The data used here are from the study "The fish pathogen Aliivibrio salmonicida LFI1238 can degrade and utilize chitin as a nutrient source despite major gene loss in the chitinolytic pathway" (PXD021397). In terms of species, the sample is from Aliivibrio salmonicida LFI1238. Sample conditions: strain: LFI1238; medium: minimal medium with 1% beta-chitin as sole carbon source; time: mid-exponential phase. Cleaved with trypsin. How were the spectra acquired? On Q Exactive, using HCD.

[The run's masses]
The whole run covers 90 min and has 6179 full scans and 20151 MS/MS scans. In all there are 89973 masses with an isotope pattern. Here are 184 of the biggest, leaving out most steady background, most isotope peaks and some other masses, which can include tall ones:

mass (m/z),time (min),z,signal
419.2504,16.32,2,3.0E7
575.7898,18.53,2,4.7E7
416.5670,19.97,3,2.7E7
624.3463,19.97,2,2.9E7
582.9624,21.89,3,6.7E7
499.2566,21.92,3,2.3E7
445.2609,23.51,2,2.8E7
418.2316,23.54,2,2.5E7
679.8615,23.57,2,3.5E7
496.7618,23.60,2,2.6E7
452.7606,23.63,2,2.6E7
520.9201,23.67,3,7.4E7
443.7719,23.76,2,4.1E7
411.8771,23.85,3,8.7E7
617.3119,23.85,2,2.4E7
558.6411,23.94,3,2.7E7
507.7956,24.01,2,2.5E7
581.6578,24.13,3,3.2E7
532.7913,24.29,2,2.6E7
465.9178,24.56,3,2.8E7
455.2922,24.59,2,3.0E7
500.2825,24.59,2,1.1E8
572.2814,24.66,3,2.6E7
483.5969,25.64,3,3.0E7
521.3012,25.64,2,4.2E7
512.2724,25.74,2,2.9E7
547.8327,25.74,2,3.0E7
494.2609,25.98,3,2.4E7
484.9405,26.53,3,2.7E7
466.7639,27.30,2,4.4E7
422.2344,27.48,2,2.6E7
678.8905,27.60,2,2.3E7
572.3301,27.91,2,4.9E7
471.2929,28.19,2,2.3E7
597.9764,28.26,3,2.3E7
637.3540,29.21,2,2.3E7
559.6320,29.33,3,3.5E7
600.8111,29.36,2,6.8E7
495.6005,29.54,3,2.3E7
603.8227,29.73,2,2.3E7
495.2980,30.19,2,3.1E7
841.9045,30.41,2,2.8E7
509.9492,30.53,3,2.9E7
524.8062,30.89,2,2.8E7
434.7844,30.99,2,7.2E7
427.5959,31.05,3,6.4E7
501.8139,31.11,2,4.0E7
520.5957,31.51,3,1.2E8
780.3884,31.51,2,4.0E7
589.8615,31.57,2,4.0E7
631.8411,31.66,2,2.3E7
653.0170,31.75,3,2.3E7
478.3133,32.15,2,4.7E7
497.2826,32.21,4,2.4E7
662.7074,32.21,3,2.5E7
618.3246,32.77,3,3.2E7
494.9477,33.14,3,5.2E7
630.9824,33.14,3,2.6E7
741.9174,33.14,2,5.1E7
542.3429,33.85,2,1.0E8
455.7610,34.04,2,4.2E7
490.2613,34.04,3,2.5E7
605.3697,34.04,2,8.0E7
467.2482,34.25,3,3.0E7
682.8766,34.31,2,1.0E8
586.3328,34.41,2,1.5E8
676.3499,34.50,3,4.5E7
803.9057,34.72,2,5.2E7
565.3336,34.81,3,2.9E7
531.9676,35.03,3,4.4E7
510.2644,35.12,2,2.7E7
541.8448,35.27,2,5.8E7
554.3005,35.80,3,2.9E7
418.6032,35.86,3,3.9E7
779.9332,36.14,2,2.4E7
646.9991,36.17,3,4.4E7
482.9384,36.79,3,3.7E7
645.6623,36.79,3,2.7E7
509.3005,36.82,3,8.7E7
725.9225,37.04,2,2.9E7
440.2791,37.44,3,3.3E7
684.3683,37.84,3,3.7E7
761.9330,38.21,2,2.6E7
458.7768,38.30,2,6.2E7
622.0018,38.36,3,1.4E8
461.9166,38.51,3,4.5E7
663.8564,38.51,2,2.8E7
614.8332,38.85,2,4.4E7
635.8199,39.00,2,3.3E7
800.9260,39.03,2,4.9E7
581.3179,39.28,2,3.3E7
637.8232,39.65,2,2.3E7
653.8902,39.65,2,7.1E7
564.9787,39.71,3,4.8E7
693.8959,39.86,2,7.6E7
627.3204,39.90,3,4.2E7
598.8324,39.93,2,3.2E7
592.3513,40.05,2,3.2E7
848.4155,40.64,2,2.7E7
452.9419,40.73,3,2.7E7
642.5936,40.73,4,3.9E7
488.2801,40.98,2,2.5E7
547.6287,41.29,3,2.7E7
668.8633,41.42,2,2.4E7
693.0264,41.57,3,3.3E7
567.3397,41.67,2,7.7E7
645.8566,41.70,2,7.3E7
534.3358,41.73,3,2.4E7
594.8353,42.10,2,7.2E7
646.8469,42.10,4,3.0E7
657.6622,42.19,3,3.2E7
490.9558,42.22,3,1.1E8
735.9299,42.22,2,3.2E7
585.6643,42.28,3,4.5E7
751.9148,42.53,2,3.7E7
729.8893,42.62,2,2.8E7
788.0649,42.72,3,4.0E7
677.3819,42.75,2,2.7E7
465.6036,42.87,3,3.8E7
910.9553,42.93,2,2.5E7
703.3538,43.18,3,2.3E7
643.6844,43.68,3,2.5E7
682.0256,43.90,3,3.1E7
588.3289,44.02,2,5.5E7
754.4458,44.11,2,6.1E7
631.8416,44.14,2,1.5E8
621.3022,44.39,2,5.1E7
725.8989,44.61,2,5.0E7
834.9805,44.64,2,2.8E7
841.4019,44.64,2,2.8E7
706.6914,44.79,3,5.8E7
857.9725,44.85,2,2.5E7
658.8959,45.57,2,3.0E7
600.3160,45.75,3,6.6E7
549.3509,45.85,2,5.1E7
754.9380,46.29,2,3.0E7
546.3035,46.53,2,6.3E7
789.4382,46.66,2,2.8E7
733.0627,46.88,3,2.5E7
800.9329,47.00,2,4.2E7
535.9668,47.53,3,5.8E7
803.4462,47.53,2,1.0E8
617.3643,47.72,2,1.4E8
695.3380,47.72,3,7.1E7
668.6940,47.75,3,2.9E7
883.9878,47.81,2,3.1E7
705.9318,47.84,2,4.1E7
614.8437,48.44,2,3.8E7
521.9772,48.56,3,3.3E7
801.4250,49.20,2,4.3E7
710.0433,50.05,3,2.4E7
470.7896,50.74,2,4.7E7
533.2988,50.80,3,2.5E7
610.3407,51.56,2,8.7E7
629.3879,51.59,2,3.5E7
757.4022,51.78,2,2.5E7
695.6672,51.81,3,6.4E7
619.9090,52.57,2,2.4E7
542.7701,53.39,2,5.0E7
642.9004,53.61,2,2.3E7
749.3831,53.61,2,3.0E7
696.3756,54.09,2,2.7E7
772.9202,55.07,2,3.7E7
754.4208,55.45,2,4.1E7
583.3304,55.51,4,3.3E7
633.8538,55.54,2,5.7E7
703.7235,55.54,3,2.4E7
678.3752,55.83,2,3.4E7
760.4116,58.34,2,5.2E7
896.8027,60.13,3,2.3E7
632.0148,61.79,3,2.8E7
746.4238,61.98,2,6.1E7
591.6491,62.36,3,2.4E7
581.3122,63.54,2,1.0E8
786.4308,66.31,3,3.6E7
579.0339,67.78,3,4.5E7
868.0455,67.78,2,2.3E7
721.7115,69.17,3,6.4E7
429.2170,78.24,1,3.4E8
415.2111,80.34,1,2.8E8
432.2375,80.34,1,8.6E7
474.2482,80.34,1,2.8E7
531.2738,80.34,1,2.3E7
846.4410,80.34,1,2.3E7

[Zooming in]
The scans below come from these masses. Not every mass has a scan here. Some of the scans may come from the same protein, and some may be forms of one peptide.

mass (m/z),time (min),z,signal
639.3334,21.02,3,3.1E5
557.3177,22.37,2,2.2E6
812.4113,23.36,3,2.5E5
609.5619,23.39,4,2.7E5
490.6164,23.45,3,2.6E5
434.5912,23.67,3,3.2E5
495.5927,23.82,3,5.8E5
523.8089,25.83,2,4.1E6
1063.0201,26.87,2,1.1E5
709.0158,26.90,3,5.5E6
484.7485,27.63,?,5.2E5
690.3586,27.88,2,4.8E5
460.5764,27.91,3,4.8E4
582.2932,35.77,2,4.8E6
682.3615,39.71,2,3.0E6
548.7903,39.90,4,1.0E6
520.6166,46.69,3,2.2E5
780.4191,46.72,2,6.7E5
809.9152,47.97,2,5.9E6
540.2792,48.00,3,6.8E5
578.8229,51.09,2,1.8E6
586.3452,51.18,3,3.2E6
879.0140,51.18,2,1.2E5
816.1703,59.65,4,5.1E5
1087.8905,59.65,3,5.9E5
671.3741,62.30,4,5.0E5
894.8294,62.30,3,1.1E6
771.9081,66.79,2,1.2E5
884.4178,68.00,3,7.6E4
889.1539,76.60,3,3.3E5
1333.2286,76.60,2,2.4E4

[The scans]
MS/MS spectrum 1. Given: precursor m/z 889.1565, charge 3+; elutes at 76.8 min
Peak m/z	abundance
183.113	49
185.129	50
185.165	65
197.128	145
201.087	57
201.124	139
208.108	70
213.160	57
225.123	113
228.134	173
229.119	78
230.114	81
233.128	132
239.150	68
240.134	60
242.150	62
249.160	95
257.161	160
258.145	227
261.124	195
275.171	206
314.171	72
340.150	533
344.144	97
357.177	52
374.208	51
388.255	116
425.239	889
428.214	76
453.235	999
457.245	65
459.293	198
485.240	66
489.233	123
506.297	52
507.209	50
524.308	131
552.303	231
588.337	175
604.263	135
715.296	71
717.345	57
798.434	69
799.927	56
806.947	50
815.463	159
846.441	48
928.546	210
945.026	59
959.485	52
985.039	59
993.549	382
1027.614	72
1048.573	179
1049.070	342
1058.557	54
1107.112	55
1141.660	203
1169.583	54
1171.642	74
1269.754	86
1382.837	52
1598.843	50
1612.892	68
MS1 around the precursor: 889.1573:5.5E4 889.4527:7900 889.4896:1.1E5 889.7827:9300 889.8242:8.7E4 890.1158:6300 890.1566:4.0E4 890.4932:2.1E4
First choice: [Gln->pyro-Glu]-QIDLVQPYIDDLKNVINIEAIQK
Probability: 99%
Peak identities: 453.235: b4, 425.239: a4, 340.150: b3, 993.549: y17^2+, 1049.070: y18-17^2+, 552.303: b5, 258.145: y2-17, 928.546: y8, 275.171: y2, 1141.660: y10, 459.293: y4, 261.124: int PY, 1048.573: y18-18^2+, 588.337: y5, 228.134: int VQ, 257.161: y2-18, 815.463: y7, 197.128: a2, 201.124: int ID-28, 604.263: int PYIDD, 233.128: int PY-28, 524.308: a5, 489.233: int PYID, 388.255: y3, 225.123: b2, 344.144: int IDD, 1269.754: y11, 229.119: int ID, 428.214: int NIEA, 314.171: int IEA, 1027.614: y9, 798.434: y7-17, 1612.892: y14, 185.165: int LV-28, 242.150: int IQ, 985.039: y17-17^2+, 945.026: y16^2+, 213.160: int LV, 717.345: int PYIDDL, 201.087: int EA, 1107.112: y19^2+, 1382.837: y12, 357.177: int NIE, 374.208: int PYI, 507.209: int YIDD, 806.947: y14^2+, 185.129: int AI

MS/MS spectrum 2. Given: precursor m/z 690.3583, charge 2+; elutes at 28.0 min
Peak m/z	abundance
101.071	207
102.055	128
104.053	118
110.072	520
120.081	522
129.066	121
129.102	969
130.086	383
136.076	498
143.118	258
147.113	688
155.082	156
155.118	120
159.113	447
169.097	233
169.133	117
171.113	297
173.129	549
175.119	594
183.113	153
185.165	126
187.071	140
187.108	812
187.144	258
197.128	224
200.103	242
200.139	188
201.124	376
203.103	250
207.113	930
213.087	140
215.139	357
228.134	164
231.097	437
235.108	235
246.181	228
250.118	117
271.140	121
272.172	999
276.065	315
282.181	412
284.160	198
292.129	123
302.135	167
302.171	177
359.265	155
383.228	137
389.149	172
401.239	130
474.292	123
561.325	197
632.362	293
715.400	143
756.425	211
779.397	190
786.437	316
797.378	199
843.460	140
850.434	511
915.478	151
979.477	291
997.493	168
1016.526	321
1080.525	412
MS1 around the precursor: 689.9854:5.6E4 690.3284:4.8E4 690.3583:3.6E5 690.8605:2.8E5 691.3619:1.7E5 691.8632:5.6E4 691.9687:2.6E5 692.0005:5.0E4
First choice: VSITEAM[Oxidation]ASDLVK
Probability: 99%
Peak identities: 129.102: y1-18, 187.108: b2, 147.113: y1, 850.434: y8, 159.113: a2, 282.181: b3-18, 1080.525: y10, 130.086: y1-17, 1016.526: y10-64, 786.437: y8-64, 632.362: y6, 979.477: y9, 169.097: b2-18, 246.181: y2, 284.160: int SIT-18, 561.325: y5, 779.397: y7, 302.171: int SIT, 302.135: int TEA, 359.265: y3, 915.478: y9-64, 715.400: y7-64, 383.228: b4-18, 401.239: b4, 102.055: immonium E, 474.292: y4, 104.053: immonium M

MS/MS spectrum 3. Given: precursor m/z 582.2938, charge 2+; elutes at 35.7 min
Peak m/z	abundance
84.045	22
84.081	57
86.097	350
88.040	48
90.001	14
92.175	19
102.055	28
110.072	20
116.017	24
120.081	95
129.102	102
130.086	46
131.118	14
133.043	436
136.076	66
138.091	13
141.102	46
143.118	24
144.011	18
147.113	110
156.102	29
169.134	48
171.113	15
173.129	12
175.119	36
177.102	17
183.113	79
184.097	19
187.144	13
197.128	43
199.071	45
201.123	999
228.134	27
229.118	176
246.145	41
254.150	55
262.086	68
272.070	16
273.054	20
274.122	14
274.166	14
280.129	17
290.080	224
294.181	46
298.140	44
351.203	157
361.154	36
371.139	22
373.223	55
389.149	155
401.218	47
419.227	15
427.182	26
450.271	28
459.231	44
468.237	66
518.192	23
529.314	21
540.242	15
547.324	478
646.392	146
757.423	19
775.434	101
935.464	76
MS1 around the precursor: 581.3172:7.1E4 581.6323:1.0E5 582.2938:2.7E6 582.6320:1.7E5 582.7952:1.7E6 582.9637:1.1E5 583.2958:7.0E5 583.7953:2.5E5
First choice: DLC[Carbamidomethyl]EVPVGFK
Probability: 99%
Peak identities: 201.123: a2, 547.324: y5, 133.043: immonium C(cam), 86.097: immonium L/I, 290.080: int C[Carbamidomethyl]E, 229.118: b2, 351.203: y3, 389.149: b3, 646.392: y6, 147.113: y1, 129.102: y1-18, 775.434: y7, 120.081: immonium F, 935.464: y8, 262.086: int C[Carbamidomethyl]E-28, 468.237: y8^2+, 84.081: immonium K-17, 254.150: int PVG, 88.040: a1, 169.134: int VP-28, 401.218: int PVGF, 130.086: y1-17, 294.181: y2, 459.231: y8-18^2+, 197.128: int VP, 361.154: a3, 450.271: y4, 102.055: immonium E, 518.192: b4, 371.139: b3-18, 84.045: immonium E-18, 757.423: y7-18, 272.070: int C[Carbamidomethyl]E-18, 274.166: y5^2+, 274.122: int LC[Carbamidomethyl]

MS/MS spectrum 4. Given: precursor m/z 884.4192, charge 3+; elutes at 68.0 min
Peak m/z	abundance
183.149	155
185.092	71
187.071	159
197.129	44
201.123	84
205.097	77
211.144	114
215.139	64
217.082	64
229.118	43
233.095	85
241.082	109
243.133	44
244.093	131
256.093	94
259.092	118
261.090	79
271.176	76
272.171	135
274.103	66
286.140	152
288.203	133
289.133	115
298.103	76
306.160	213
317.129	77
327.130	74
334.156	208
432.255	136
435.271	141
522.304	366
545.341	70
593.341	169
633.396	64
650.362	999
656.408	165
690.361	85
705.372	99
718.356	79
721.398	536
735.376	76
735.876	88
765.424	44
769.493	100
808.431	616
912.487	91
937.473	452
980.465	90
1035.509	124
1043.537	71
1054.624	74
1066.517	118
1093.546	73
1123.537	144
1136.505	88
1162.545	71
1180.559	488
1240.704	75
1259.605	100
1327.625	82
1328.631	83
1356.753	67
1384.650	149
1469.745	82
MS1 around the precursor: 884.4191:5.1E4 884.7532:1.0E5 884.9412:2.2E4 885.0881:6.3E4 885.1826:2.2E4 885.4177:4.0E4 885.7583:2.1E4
First choice: WFVDGLYN[Deamidated]GTLGFGGEESAGASFLR
Probability: 90%
Peak identities: 650.362: y6, 808.431: y8, 721.398: y7, 1180.559: y12, 937.473: y9, 522.304: y4, 306.160: a2, 334.156: b2, 593.341: y5, 187.071: int GE, 286.140: int DGL, 1384.650: y14, 1123.537: y11, 435.271: y3, 288.203: y2, 244.093: int GGE, 259.092: int EE, 1066.517: y10, 241.082: int EE-18, 256.093: int N[Deamidated]GT-18, 1136.505: b10-18, 690.361: a6, 1328.631: y13 M+1, 1327.625: y13, 718.356: b6, 205.097: int GF, 271.176: y2-17, 1162.545: y12-18, 274.103: int N[Deamidated]GT, 215.139: int TL, 217.082: int ES, 197.129: int TL-18

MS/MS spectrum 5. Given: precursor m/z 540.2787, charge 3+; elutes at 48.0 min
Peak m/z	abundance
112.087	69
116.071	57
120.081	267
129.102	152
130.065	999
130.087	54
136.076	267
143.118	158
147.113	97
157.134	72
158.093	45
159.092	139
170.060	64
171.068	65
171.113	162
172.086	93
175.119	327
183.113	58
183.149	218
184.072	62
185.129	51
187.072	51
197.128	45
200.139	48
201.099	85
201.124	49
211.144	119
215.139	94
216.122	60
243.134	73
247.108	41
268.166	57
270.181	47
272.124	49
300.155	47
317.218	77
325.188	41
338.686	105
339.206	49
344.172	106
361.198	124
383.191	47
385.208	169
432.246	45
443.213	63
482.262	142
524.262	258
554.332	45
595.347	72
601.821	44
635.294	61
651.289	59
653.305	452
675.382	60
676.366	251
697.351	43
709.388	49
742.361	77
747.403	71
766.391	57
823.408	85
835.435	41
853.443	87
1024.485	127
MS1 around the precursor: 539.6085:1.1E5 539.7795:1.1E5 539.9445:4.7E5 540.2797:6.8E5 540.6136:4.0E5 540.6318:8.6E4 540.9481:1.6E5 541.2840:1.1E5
First choice: LGVDPLGGSGIEYWR
Probability: 99%
Peak identities: 653.305: y4, 175.119: y1, 136.076: immonium Y, 524.262: y3, 183.149: int PL-28, 385.208: b4, 171.113: b2, 143.118: a2, 482.262: b5, 159.092: immonium W, 1024.485: y9, 361.198: y2, 211.144: int PL, 344.172: y2-17, 215.139: int IE-28, 853.443: b10, 823.408: y6, 243.134: int IE, 595.347: b6, 112.087: immonium R-17, 635.294: y4-18, 268.166: int PLG, 766.391: y5, 709.388: b8, 272.124: int GVD, 383.191: int DPLG, 300.155: int GIE, 270.181: b3, 158.093: y1-17, 835.435: b10-18, 325.188: int PLGG

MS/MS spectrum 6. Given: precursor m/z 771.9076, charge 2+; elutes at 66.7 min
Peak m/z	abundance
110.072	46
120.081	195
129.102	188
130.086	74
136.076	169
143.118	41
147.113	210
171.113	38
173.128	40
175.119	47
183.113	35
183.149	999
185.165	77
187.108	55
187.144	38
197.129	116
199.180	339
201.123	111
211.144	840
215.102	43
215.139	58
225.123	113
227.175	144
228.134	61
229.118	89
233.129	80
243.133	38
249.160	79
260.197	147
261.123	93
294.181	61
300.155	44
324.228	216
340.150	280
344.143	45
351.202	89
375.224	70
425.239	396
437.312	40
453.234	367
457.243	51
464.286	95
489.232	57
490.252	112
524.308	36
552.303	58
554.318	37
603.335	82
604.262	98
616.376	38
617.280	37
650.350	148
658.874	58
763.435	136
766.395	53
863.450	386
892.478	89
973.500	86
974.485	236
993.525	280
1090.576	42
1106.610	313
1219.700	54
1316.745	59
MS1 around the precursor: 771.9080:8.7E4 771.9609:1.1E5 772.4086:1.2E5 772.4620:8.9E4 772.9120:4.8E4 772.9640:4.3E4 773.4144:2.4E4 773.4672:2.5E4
Against scan 1, this peptide measures about 1122.65 Da lighter. The peaks in common include that scan's b2, b3, b4 and b5. Shifted by that mass: that scan's y12 to 260.197 (y2 here), y14 to 490.252 (y4 here).
First choice: [Gln->pyro-Glu]-QIDLVQPYIDDLK
Probability: 99%
Peak identities: 425.239: a4, 863.450: y7, 453.234: b4, 340.150: b3, 974.485: y8-17, 147.113: y1, 129.102: y1-18, 136.076: immonium Y, 260.197: y2, 197.129: a2, 225.123: b2, 490.252: y4, 604.262: int PYIDD, 973.500: y8-18, 603.335: y5, 130.086: y1-17, 375.224: y3, 552.303: b5, 489.232: int PYID, 766.395: y6, 344.143: int IDD, 1090.576: y9, 524.308: a5
Probable second peptide in the scan: LLPIITELGELGFK [z=2] - 227.175: b2, 294.181: y2, 324.228: b3, 351.202: y3, 437.312: b4, 464.286: y4, 650.350: y6, 763.435: y7, 892.478: y8, 993.525: y9, 1106.610: y10, 1219.700: y11, 1316.745: y12

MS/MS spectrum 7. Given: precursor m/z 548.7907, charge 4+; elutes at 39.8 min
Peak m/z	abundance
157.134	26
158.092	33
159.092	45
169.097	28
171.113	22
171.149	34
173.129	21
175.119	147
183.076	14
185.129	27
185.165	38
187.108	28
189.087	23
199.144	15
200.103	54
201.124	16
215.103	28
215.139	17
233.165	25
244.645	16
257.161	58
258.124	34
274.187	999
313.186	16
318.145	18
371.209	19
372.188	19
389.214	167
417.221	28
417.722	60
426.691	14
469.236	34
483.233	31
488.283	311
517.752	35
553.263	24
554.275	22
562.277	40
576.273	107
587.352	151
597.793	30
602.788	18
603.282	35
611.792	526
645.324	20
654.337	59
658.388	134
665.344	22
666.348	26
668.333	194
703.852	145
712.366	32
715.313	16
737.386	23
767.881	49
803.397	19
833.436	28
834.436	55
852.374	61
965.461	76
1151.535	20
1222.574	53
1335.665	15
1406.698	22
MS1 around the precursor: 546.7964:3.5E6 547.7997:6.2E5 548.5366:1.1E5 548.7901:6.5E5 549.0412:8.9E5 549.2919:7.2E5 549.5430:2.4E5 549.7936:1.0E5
First choice: STFNQHHIWAIAQAVVDVR
Probability: 99%
Peak identities: 274.187: y2, 611.792: b10^2+, 488.283: y4, 668.333: b11^2+, 389.214: y3, 587.352: y5, 175.119: y1, 703.852: b12^2+, 658.388: y6, 576.273: b9^2+, 965.461: b8, 852.374: b7, 257.161: y2-17, 200.103: int AQ, 1222.574: b10, 767.881: b13^2+, 159.092: immonium W, 603.282: b10-17^2+, 258.124: int WA, 171.149: int VV-28, 158.092: y1-17, 483.233: b8^2+, 187.108: int VD-28, 215.103: int VD, 185.129: int AI, 157.134: int AI-28, 189.087: b2, 1406.698: b12, 171.113: int AV, 1151.535: b9, 372.188: y3-17, 371.209: int IWA, 803.397: b14^2+, 318.145: b3-18, 602.788: b10-18^2+, 244.645: y4^2+, 313.186: int IAQ, 715.313: b6, 1335.665: b11, 199.144: int VV, 426.691: b7^2+

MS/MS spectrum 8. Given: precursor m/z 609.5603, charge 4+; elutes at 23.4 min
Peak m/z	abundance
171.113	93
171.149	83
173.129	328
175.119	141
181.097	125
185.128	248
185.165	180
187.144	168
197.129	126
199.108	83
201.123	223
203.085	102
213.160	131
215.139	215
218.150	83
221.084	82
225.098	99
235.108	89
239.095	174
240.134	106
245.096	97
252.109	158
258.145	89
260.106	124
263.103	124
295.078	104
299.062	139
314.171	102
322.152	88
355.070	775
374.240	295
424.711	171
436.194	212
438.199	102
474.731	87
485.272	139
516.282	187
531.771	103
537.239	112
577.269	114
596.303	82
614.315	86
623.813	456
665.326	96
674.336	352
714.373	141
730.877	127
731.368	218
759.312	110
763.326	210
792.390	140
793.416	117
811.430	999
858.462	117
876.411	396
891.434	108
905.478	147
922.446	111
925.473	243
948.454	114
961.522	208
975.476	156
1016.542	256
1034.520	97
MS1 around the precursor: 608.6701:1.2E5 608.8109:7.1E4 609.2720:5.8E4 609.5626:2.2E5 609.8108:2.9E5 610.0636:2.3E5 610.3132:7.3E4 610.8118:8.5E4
First choice: FDEKADGIVITPSHNPPQDGGIK
Probability: 99%
Peak identities: 811.430: y8, 623.813: y12^2+, 876.411: b8, 674.336: y13^2+, 374.240: y4, 925.473: y9, 436.194: int PSHN, 763.326: b7, 252.109: b4-17^2+, 975.476: b9, 714.373: y7, 730.877: y14^2+, 263.103: b2, 793.416: y8-18, 531.771: y10^2+, 438.199: int PPQD, 665.326: y13-18^2+, 235.108: a2, 322.152: int PSH

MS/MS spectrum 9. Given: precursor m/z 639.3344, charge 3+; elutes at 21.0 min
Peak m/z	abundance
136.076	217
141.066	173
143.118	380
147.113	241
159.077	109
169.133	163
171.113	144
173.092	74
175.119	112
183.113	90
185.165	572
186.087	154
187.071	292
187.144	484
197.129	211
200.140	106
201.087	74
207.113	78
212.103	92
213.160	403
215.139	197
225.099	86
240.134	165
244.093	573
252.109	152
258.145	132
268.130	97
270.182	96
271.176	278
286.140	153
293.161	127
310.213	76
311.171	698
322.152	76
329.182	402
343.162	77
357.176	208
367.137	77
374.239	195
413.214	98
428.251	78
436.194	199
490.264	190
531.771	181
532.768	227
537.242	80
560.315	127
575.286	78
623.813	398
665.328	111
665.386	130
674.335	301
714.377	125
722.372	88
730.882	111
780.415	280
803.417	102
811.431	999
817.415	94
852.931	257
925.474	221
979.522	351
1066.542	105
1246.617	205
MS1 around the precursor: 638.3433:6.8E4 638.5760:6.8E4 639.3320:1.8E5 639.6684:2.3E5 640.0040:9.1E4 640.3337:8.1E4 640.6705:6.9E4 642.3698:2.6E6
Against scan 8, the neutral mass is about 519.23 Da lighter. Recurring here: scan 8's y4, y7, y8, y9, y10^2+, y12^2+, y13^2+ and y14^2+. Shifted by that mass: scan 8's b7 to 244.093 (b3 here), b8 to 357.176 (b4 here).
First choice: ADGIVITPSHNPPQDGGIK
Probability: 99%
Peak identities: 811.431: y8, 244.093: b3, 329.182: a4, 623.813: y12^2+, 674.335: y13^2+, 187.071: b2, 780.415: y15^2+, 147.113: y1, 925.474: y9, 357.176: b4, 1246.617: y12, 436.194: int PSHN, 374.239: y4, 531.771: y10^2+, 286.140: int DGI, 714.377: y7, 730.882: y14^2+, 665.328: y13-18^2+, 159.077: a2, 270.182: int GIV, 722.372: y14-17^2+, 575.286: y11^2+, 343.162: int DGGI, 322.152: int PSH

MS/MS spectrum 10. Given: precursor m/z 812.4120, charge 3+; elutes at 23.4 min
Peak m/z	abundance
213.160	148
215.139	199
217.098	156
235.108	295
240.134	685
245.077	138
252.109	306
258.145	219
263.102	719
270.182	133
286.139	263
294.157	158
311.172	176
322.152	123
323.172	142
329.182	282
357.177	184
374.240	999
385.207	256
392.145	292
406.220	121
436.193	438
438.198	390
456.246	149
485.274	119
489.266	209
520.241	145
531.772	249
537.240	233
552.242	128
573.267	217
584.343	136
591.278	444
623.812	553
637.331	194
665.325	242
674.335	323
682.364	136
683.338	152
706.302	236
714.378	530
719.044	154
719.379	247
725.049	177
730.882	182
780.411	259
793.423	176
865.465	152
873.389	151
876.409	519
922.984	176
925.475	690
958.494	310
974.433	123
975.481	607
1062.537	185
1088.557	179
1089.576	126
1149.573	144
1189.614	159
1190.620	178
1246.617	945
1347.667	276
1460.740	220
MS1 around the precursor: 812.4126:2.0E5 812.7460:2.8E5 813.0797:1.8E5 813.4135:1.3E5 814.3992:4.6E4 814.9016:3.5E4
The same neutral mass as scan 8, at another charge and at about the same time. Shared peaks include that scan's b9, y4, y7, y9, y10^2+, y12^2+, y13^2+ and y14^2+.
First choice: FDEKADGIVITPSHNPPQDGGIK
Probability: 99%
Peak identities: 374.240: y4, 1246.617: y12, 263.102: b2, 925.475: y9, 240.134: int EK-18, 975.481: b9, 623.812: y12^2+, 714.378: y7, 876.409: b8, 591.278: b5, 436.193: int PSHN, 438.198: int PPQD, 674.335: y13^2+, 958.494: y19^2+, 252.109: b4-17^2+, 235.108: a2, 392.145: b3, 329.182: int EKA, 1347.667: y13, 286.139: int DGI, 780.411: y15^2+, 385.207: int DGIV, 531.772: y10^2+, 665.325: y13-18^2+, 706.302: b6, 1460.740: y14, 258.145: int EK, 573.267: b5-18, 489.266: y5, 215.139: int IT, 1062.537: y10, 357.177: int ADGI, 730.882: y14^2+, 1088.557: b10, 1190.620: b11 M+1, 725.049: y21^3+, 311.172: int EKA-18, 793.423: y8-18, 922.984: y18^2+, 1189.614: b11, 865.465: y17^2+, 213.160: int IV, 520.241: b4, 1149.573: y11, 323.172: int PPQ, 245.077: int DE, 270.182: int GIV, 552.242: int PPQDGG, 322.152: int PSH, 406.220: y8^2+

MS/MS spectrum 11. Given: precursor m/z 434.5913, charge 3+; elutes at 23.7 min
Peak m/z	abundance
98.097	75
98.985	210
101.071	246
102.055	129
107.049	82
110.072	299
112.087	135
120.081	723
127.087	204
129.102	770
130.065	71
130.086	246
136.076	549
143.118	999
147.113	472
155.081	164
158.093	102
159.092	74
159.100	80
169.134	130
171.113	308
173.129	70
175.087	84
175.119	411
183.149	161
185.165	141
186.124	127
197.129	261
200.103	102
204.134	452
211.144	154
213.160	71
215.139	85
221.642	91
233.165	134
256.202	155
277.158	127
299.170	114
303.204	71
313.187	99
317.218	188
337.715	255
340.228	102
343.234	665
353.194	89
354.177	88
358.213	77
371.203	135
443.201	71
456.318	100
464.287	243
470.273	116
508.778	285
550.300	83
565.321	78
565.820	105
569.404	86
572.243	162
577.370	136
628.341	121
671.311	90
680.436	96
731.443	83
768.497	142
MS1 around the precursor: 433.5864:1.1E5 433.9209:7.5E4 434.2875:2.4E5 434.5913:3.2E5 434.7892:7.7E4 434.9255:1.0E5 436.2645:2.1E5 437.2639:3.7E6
First choice: KANGVTGPLFLGK
Probability: 99%
Peak identities: 129.102: y1-18, 120.081: immonium F, 147.113: y1, 204.134: y2, 337.715: y6^2+, 130.086: y1-17, 464.287: y4, 317.218: y3, 577.370: y5, 371.203: b4, 277.158: b6-18^2+, 186.124: y2-18, 628.341: b7, 470.273: b5, 353.194: b4-18, 354.177: b4-17, 731.443: y7, 358.213: int PLF

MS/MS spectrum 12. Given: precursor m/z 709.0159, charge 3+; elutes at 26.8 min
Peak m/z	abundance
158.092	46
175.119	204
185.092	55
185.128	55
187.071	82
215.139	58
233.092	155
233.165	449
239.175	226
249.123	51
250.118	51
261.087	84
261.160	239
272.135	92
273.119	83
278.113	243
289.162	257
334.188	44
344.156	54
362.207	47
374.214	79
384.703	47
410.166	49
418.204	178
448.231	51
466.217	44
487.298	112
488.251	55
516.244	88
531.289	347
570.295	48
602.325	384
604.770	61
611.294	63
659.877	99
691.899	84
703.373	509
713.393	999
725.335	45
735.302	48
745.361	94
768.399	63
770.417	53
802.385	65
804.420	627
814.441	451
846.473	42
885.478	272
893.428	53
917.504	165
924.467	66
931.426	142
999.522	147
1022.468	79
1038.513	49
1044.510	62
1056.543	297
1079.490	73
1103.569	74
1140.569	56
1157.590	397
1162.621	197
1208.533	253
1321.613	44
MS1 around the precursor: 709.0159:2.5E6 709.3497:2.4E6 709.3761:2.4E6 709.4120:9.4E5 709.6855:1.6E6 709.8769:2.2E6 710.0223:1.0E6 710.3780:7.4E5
First choice: YNPVHGGPAEGELTTAIENR
Probability: 99%
Peak identities: 804.420: y7, 703.373: y6, 602.325: y5, 531.289: y4, 289.162: y2, 1208.533: b12, 278.113: b2, 175.119: y1, 418.204: y3, 917.504: y8, 272.135: y2-17, 261.087: b2-17, 187.071: int EG, 1022.468: b10, 1103.569: y10, 1079.490: b11, 924.467: y18^2+, 611.294: b5, 604.770: b12^2+, 215.139: int LT, 185.128: int AI, 893.428: b9, 448.231: int NPVH, 250.118: a2, 158.092: y1-17, 725.335: b7, 1321.613: b13, 334.188: int PVH
Probable second peptide in the scan: LFTGNATPELAQR [z=2] - 261.160: b2, 362.207: b3, 374.214: y3, 487.298: y4, 713.393: y6, 814.441: y7, 885.478: y8, 999.522: y9, 1056.543: y10, 1157.590: y11

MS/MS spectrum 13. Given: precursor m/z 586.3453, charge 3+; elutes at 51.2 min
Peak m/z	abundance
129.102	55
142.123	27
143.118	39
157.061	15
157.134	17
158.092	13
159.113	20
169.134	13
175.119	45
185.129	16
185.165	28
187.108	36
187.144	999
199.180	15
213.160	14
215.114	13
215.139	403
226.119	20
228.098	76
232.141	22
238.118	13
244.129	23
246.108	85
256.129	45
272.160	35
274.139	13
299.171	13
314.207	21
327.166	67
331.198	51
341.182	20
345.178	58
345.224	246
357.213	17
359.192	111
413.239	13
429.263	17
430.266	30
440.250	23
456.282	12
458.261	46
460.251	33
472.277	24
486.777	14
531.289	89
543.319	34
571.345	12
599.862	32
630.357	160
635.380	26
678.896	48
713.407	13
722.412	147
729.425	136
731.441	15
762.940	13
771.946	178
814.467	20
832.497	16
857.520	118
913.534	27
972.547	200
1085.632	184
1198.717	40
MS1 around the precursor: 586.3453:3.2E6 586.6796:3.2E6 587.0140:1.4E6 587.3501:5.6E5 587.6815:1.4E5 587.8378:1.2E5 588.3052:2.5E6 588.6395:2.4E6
First choice: TLVSSAIIDKVVADLGR
Probability: 99%
Peak identities: 187.144: a2, 215.139: b2, 345.224: y3, 972.547: y9, 1085.632: y10, 771.946: y15^2+, 630.357: y6, 722.412: y14^2+, 729.425: y7, 857.520: y8, 359.192: int SSAI, 531.289: y5, 246.108: int SSA, 228.098: int SSA-18, 345.178: int VSSA, 678.896: y13^2+, 256.129: int VSS-18, 175.119: y1, 1198.717: y11, 187.108: int VS, 272.160: int SAI, 543.319: y10^2+, 460.251: y4, 599.862: y11^2+, 185.165: int LV-28, 635.380: y12^2+, 244.129: int DK, 232.141: y2, 314.207: b3, 159.113: int VS-28, 429.263: y8^2+, 157.134: int AI-28, 357.213: int IDK, 185.129: int AI, 213.160: int LV, 486.777: y9^2+, 274.139: int VSS, 762.940: y15-18^2+, 215.114: y2-17, 158.092: y1-17, 713.407: y14-18^2+, 413.239: int AIID, 456.282: int IDKV

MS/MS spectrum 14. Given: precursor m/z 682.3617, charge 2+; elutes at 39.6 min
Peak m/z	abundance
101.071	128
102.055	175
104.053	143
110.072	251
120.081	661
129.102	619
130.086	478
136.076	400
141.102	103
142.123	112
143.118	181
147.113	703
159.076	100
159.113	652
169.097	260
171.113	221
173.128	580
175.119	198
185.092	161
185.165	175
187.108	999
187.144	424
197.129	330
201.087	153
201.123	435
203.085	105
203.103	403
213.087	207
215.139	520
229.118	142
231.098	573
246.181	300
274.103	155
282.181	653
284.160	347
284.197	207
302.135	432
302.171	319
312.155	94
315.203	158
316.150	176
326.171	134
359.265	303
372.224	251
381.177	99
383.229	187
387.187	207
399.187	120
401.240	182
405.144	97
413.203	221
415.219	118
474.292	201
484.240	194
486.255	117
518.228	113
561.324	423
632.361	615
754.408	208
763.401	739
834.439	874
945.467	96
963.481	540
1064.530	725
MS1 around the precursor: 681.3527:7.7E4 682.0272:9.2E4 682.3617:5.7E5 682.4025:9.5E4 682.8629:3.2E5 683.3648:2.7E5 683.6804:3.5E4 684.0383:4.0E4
Against scan 2, the neutral mass is about 15.99 Da lighter. Recurring here: scan 2's b2, b4, y1, y2, y3, y4, y5 and y6. Shifted by that mass: that scan's y7 to 763.401, y8 to 834.439, y9 to 963.481, y10 to 1064.530.
First choice: VSITEAMASDLVK
Probability: 99%
Peak identities: 187.108: b2, 834.439: y8, 763.401: y7, 1064.530: y10, 147.113: y1, 282.181: b3-18, 159.113: a2, 129.102: y1-18, 632.361: y6, 173.128: int SI-28, 231.098: int TE, 963.481: y9, 215.139: int IT, 130.086: y1-17, 201.123: int SI, 302.135: int TEA, 187.144: int IT-28, 561.324: y5, 203.103: int TE-28, 284.160: int SIT-18, 197.129: int IT-18, 302.171: int SIT, 359.265: y3, 246.181: y2, 169.097: b2-18, 213.087: int TE-18, 387.187: int ASDL, 474.292: y4, 383.229: b4-18, 401.240: b4, 316.150: int SDL, 102.055: immonium E, 274.103: int ASD, 201.087: int EA, 104.053: immonium M, 229.118: int DL, 415.219: int ITEA, 203.085: int AM, 159.076: int AS, 405.144: int MASD, 945.467: y9-18

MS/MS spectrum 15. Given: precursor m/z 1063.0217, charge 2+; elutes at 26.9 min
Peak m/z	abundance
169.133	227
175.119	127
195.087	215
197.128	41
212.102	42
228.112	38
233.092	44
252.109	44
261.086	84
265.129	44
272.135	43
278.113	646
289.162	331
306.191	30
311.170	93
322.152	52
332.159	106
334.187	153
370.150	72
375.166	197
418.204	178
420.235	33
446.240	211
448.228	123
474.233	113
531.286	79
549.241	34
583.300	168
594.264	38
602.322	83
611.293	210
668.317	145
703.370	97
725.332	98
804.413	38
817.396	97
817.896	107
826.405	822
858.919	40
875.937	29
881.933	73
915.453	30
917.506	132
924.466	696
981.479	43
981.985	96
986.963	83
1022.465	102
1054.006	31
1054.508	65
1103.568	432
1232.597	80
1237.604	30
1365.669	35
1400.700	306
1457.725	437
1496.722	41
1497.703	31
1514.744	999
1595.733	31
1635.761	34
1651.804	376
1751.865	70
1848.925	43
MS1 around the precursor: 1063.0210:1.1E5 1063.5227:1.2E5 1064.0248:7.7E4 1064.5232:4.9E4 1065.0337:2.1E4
The same neutral mass as scan 12, in a different charge state and at about the same time. Shared peaks include that scan's y3, y4, y5, y6, y7, y8, y10 and y18^2+.
First choice: YNPVHGGPAEGELTTAIENR
Probability: 99%
Peak identities: 1514.744: y15, 826.405: y16^2+, 924.466: y18^2+, 278.113: b2, 1457.725: y14, 1103.568: y10, 1651.804: y16, 289.162: y2, 1400.700: y13, 169.133: int PV-28, 195.087: int HG, 446.240: a4, 611.293: b5, 375.166: b3, 418.204: y3, 583.300: a5, 334.187: int PVH, 668.317: b6, 917.506: y8, 175.119: y1, 448.228: int NPVH, 474.233: b4, 817.896: y16-17^2+, 1022.465: b10, 725.332: b7, 703.370: y6, 817.396: y16-18^2+, 981.985: y19^2+ M+1, 311.170: int NPV, 261.086: b2-17, 602.322: y5, 1232.597: y11, 531.286: y4, 1054.508: precursor-17^2+, 252.109: int HGG, 272.135: y2-17, 981.479: y19^2+, 212.102: int NP, 197.128: int PV, 1496.722: y15-18, 594.264: b5-17, 804.413: y7, 1497.703: y15-17, 1054.006: precursor-18^2+, 915.453: y18-18^2+, 875.937: y17^2+

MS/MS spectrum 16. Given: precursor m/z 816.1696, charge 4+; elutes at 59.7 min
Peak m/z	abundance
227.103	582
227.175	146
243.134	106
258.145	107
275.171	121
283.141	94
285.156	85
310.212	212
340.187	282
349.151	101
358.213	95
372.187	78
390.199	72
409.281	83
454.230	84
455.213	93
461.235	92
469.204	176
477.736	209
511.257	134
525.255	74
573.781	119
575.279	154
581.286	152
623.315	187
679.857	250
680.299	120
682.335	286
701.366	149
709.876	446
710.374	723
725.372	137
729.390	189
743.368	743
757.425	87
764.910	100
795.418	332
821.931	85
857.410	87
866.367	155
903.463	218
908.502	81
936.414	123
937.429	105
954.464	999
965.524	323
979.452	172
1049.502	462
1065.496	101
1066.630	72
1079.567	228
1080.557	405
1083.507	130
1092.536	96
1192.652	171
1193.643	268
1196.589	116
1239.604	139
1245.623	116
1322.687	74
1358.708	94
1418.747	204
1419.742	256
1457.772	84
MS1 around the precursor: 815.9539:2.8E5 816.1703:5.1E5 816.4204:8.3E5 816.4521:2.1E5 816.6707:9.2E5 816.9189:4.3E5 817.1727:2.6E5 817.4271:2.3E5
First choice: AQQEDLHNIPVLVANYFLLEPNPANADQK
Probability: 99%
Peak identities: 954.464: y9, 743.368: y7, 227.103: int EP, 1049.502: b9, 340.187: int LEP, 679.857: b12^2+, 903.463: b16^2+, 310.212: int IPV, 477.736: y9^2+, 729.390: b13^2+, 623.315: b11^2+, 469.204: int PANAD, 575.279: y5, 227.175: int LL, 1083.507: y10, 936.414: b8, 275.171: y2, 573.781: b10^2+, 1245.623: b11, 1196.589: y11, 258.145: y2-17, 243.134: int LE, 937.429: y9-17, 1065.496: y10-18, 349.151: int ANY, 764.910: b14^2+, 1358.708: b12, 283.141: int NPA, 461.235: y4, 857.410: y8, 285.156: int VAN, 821.931: b15^2+, 1457.772: b13, 454.230: int LEPN, 409.281: int PVLV, 372.187: y7^2+, 525.255: b9^2+, 390.199: y3

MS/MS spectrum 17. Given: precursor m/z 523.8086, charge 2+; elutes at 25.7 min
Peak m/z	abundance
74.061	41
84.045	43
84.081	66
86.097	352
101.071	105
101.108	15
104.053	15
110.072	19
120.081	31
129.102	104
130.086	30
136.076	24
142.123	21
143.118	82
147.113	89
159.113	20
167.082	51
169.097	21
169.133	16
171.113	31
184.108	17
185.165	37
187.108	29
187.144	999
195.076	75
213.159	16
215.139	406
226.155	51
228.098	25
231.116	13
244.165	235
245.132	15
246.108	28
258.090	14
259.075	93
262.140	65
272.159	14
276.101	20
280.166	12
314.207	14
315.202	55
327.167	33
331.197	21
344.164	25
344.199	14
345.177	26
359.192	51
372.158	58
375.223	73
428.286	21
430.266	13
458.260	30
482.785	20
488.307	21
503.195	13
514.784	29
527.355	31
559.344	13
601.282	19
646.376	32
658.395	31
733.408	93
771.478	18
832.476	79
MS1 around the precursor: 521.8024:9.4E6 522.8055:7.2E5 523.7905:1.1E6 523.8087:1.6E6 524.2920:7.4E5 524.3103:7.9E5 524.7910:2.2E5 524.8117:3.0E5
Against scan 13, the neutral mass is about 710.41 Da lighter. The peaks in common include scan 13's b2 and b3. Moved by the same mass: that scan's y8 to 147.113 (y1 here), y9 to 262.140 (y2 here), y10 to 375.223 (y3 here), y11 to 488.307 (y4 here).
First choice: TLVSSAIIDK
Probability: 99%
Peak identities: 187.144: a2, 215.139: b2, 86.097: immonium L/I, 129.102: y1-18, 733.408: y7, 147.113: y1, 832.476: y8, 375.223: y3, 84.081: immonium K-17, 262.140: y2, 359.192: int SSAI, 74.061: a1, 185.165: int LV-28, 646.376: y6, 130.086: y1-17, 187.108: int VS, 246.108: int SSA, 345.177: int VSSA, 228.098: int SSA-18, 169.097: int VS-18, 488.307: y4, 159.113: int VS-28, 213.159: int LV, 101.108: immonium K, 272.159: int SAI, 314.207: b3, 559.344: y5

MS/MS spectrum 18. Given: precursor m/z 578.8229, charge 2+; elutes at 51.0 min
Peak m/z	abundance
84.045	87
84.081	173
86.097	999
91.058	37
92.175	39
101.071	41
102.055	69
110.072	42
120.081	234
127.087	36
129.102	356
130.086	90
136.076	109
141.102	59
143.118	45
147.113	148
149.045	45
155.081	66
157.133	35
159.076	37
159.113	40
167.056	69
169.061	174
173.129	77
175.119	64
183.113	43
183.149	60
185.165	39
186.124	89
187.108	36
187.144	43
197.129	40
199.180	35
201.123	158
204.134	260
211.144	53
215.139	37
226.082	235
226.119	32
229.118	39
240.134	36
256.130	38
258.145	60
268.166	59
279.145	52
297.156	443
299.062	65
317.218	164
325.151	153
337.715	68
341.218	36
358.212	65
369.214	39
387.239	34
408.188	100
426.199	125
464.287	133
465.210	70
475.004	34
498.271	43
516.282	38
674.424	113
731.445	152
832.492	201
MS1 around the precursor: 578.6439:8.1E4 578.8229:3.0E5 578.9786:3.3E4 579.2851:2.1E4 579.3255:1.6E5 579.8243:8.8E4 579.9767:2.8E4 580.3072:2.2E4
Against scan 11, this peptide measures about 145.12 Da lighter. Shared peaks include scan 11's y1, y2, y3, y4, y6^2+ and y7. Shifted by that mass: that scan's b4 to 226.082 (b3 here), b5 to 325.151 (b4 here).
First choice: AN[Ammonia-loss]GVTGPLFLGK
Probability: 75%
Could also be: other (25%)
Peak identities: 86.097: immonium L/I, 297.156: a4, 129.102: y1-18, 204.134: y2, 226.082: b3, 120.081: immonium F, 832.492: y8, 169.061: b2, 84.081: immonium K-17, 317.218: y3, 201.123: int VT, 325.151: b4, 731.445: y7, 147.113: y1, 464.287: y4, 426.199: b5, 674.424: y6, 408.188: b5-18, 130.086: y1-17, 186.124: y2-18, 173.129: int VT-28, 465.210: b6-18, 337.715: y6^2+, 155.081: int GP, 358.212: int PLF, 258.145: int GVT, 183.149: int PL-28, 268.166: int GPL, 211.144: int PL, 183.113: int VT-18, 369.214: int TGPL, 256.130: int TGP, 159.076: int TG, 127.087: int GP-28, 240.134: int GVT-18, 187.108: y2-17

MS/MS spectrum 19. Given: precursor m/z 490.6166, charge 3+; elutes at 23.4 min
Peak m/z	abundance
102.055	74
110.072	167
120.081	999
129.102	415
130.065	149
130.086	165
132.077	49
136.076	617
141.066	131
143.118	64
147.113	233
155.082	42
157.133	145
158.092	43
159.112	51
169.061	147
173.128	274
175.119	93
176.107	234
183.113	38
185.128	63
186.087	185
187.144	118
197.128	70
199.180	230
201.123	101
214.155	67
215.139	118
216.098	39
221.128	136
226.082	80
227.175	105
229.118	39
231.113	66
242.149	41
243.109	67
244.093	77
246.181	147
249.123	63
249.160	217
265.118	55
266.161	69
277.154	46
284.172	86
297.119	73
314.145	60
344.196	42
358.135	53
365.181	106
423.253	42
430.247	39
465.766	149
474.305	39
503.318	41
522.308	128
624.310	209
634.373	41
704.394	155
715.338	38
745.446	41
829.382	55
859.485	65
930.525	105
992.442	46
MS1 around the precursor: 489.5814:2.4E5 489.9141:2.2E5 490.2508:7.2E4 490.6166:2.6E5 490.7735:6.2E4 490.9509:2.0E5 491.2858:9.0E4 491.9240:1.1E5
First choice: ANQLIANELKEVK
Probability: 99%
Peak identities: 129.102: y1-18, 147.113: y1, 186.087: b2, 130.086: y1-17, 465.766: y8^2+, 169.061: b2-17, 246.181: y2, 522.308: y9^2+, 930.525: y8, 102.055: immonium E, 297.119: b3-17, 859.485: y7, 314.145: b3, 158.092: a2, 503.318: y4, 745.446: y6, 430.247: y7^2+

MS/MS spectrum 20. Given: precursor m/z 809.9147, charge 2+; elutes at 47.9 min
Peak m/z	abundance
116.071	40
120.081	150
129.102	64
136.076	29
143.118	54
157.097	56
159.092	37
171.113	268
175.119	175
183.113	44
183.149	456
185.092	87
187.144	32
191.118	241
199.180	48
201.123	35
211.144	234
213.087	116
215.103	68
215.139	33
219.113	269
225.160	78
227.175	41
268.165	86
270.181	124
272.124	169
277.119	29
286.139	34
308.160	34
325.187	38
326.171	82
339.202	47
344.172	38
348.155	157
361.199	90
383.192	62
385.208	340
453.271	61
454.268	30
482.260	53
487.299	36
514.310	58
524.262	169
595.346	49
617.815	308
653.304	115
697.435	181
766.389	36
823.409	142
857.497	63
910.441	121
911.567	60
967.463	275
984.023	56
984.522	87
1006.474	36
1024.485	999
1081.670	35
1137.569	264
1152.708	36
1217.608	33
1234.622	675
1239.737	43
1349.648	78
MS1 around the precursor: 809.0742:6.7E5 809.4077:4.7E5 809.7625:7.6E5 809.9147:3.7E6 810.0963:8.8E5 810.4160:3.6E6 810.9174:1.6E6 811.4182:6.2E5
Same neutral mass as scan 5, in a different charge state and at about the same time. Shared peaks include scan 5's b6, y1, y2, y3, y4, y5, y6 and y9.
First choice: LGVDPLGGSGIEYWR
Probability: 99%
Peak identities: 1024.485: y9, 1234.622: y11, 183.149: int PL-28, 385.208: b4, 617.815: y11^2+, 967.463: y8, 171.113: b2, 1137.569: y10, 211.144: int PL, 175.119: y1, 524.262: y3, 272.124: int GVD, 823.409: y6, 270.181: b3, 910.441: y7, 213.087: int DP, 653.304: y4, 361.199: y2, 185.092: int DP-28, 268.165: int PLG, 326.171: int DPL, 1349.648: y12, 215.103: int VD, 129.102: int GV-28, 383.192: int DPLG, 157.097: int GV, 143.118: a2, 482.260: b5, 595.346: b6, 325.187: int PLGG, 344.172: y2-17, 159.092: immonium W, 766.389: y5, 1006.474: y9-18, 454.268: a5, 136.076: immonium Y
Probable second peptide in the scan: AFELPAGYSDHSAGITIPIAAVAR [z=3] - 219.113: b2, 348.155: b3, 487.299: y5, 697.435: y7, 911.567: y9, 1081.670: y11, 1152.708: y12, 1239.737: y13

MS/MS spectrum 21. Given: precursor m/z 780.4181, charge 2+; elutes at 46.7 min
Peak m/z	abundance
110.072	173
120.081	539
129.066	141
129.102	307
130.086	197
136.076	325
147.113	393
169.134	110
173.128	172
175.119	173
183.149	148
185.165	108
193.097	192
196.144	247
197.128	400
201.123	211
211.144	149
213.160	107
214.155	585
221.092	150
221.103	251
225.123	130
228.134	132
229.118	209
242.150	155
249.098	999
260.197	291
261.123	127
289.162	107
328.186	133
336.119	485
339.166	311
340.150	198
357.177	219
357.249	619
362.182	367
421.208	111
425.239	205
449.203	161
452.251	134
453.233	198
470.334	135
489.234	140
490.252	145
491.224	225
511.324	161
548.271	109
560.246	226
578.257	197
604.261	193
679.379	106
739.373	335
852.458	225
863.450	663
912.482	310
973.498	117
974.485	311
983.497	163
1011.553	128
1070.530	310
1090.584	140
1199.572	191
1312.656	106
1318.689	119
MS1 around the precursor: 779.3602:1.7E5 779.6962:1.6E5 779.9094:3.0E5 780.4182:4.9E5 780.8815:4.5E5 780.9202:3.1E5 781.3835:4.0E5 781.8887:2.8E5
Relative to scan 6, the neutral mass is about 17.02 Da heavier. Recurring here: that scan's y1, y2, y4, y7 and y9. Shifted by that mass: scan 6's b2 to 242.150, b3 to 357.177.
First choice: QIDLVQPYIDDLK
Probability: 99%
Peak identities: 863.450: y7, 214.155: a2, 147.113: y1, 136.076: immonium Y, 339.166: b3-18, 974.485: y8-17, 129.102: y1-18, 260.197: y2, 357.177: b3, 340.150: b3-17, 453.233: b4-17, 130.086: y1-17, 604.261: int PYIDD, 242.150: b2, 490.252: y4, 1090.584: y9, 489.234: int PYID, 452.251: b4-18, 328.186: int DLV, 225.123: b2-17, 1318.689: y11, 973.498: y8-18, 679.379: b6-18

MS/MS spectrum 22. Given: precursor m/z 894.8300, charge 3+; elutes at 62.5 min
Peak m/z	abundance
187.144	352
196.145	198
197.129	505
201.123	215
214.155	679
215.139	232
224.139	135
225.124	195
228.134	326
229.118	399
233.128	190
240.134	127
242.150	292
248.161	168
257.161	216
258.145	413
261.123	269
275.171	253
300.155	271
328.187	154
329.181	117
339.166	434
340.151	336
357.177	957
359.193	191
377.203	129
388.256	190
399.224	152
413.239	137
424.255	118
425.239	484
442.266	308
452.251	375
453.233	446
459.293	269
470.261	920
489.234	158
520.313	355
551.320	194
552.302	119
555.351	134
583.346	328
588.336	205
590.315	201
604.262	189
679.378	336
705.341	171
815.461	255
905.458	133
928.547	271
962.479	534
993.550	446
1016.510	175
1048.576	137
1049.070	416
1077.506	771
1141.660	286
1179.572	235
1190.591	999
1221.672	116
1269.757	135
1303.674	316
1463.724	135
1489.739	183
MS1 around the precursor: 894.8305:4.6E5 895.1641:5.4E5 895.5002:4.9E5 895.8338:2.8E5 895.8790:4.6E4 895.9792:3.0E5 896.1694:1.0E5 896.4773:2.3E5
Relative to scan 1, the neutral mass is about 17.02 Da heavier. Recurring here: that scan's y3, y4, y5, y7, y8, y10, y11 and y17^2+. Shifted by that mass: that scan's b2 to 242.150, b3 to 357.177, b4 to 470.261.
First choice: QIDLVQPYIDDLKNVINIEAIQK
Probability: 99%
Peak identities: 357.177: b3, 470.261: b4, 214.155: a2, 453.233: b4-17, 993.550: y17^2+, 339.166: b3-18, 1049.070: y18-17^2+, 258.145: y2-17, 229.118: int ID, 452.251: b4-18, 340.151: b3-17, 679.378: b6-18, 228.134: int VQ, 442.266: y4-17, 242.150: b2, 1141.660: y10, 928.547: y8, 261.123: int PY, 459.293: y4, 815.461: y7, 275.171: y2, 257.161: y2-18, 201.123: int ID-28, 588.336: y5, 225.124: b2-17, 551.320: b5-18, 233.128: int PY-28, 388.256: y3, 604.262: int PYIDD, 489.234: int PYID, 328.187: int DLV, 1048.576: y18-18^2+, 224.139: b2-18, 1269.757: y11, 552.302: b5-17, 329.181: a3

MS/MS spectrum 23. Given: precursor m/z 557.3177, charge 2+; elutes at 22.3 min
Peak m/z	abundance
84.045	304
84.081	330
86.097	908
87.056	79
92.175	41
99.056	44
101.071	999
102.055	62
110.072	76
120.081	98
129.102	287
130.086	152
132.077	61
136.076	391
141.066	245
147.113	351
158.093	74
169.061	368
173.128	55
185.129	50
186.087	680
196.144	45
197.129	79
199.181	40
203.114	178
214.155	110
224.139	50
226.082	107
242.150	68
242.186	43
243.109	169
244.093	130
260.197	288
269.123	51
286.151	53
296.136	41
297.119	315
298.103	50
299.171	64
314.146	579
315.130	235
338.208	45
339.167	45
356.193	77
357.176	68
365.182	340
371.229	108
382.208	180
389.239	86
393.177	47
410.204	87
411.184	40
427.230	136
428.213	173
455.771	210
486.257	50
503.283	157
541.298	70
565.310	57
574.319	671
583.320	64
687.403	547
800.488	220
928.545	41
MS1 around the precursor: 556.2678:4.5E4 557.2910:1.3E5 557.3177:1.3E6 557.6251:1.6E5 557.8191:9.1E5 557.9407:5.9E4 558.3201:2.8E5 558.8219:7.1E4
Compared with scan 19, the neutral mass is about 356.21 Da lighter. The peaks in common include that scan's b2, b3 and y1. Moved by the same mass: that scan's y6 to 389.239 (y3 here), y7 to 503.283 (y4 here), y8 to 574.319 (y5 here).
First choice: ANQLIANELK
Probability: 99%
Peak identities: 101.071: immonium Q, 86.097: immonium L/I, 186.087: b2, 574.319: y5, 314.146: b3, 687.403: y6, 169.061: b2-17, 147.113: y1, 84.081: immonium K-17, 297.119: b3-17, 84.045: immonium E-18, 260.197: y2, 129.102: y1-18, 315.130: int ANE, 800.488: y7, 455.771: y8-18^2+, 428.213: int IANE, 243.109: int NQ, 503.283: y4, 130.086: y1-17, 427.230: b4, 244.093: int NE, 214.155: int QL-28, 371.229: y3-18, 226.082: int NE-18, 410.204: b4-17, 389.239: y3, 87.056: immonium N, 356.193: int NQL, 158.093: a2, 357.176: int NEL, 242.150: int QL, 299.171: int IAN, 102.055: immonium E, 286.151: a3, 486.257: y4-17, 185.129: int IA, 339.167: int NEL-18, 242.186: y2-18, 928.545: y8, 296.136: b3-18

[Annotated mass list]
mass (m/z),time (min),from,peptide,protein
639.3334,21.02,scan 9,ADGIVITPSHNPPQDGGIK,pgm
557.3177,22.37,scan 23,ANQLIANELK,pgm
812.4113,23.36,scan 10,FDEKADGIVITPSHNPPQDGGIK,pgm
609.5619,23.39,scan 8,FDEKADGIVITPSHNPPQDGGIK,pgm
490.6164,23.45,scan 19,ANQLIANELKEVK,pgm
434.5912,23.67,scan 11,KANGVTGPLFLGK,pgm
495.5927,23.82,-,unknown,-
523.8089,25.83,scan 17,TLVSSAIIDK,pgm
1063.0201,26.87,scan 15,YNPVHGGPAEGELTTAIENR,pgm
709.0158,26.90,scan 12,YNPVHGGPAEGELTTAIENR,pgm
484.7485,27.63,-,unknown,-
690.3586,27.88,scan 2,VSITEAM[Oxidation]ASDLVK,pgm
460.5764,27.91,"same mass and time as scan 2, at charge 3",VSITEAM[Oxidation]ASDLVK,pgm
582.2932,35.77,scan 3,DLC[Carbamidomethyl]EVPVGFK,pgm
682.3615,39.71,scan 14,VSITEAMASDLVK,pgm
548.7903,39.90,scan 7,STFNQHHIWAIAQAVVDVR,pgm
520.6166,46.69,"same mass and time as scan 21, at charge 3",QIDLVQPYIDDLK,pgm
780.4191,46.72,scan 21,QIDLVQPYIDDLK,pgm
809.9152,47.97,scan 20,LGVDPLGGSGIEYWR,pgm
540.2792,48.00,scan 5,LGVDPLGGSGIEYWR,pgm
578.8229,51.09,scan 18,AN[Ammonia-loss]GVTGPLFLGK (uncertain),"pgm, if the peptide is right"
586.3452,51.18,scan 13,TLVSSAIIDKVVADLGR,pgm
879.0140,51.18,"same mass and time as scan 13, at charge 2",TLVSSAIIDKVVADLGR,pgm
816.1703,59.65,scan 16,AQQEDLHNIPVLVANYFLLEPNPANADQK,pgm
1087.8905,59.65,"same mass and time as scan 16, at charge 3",AQQEDLHNIPVLVANYFLLEPNPANADQK,pgm
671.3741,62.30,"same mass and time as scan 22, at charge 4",QIDLVQPYIDDLKNVINIEAIQK,pgm
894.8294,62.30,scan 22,QIDLVQPYIDDLKNVINIEAIQK,pgm
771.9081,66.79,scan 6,[Gln->pyro-Glu]-QIDLVQPYIDDLK,pgm
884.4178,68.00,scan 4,WFVDGLYN[Deamidated]GTLGFGGEESAGASFLR,pgm
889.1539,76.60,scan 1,[Gln->pyro-Glu]-QIDLVQPYIDDLKNVINIEAIQK,pgm
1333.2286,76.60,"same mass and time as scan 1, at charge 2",[Gln->pyro-Glu]-QIDLVQPYIDDLKNVINIEAIQK,pgm

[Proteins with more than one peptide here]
- Scans 1, 2, 3, 4, 5, 6, 7, 8, 9, 10, 11, 12, 13, 14, 15, 16, 17, 19, 20, 21, 22 and 23: 16 peptides of Phosphoglucomutase (pgm, B6EHM4). These scans cover residues 11-39, 54-85, 134-189, 191-226, 231-245 and 348-399 of its 548 residues. Scan 18 may belong here too.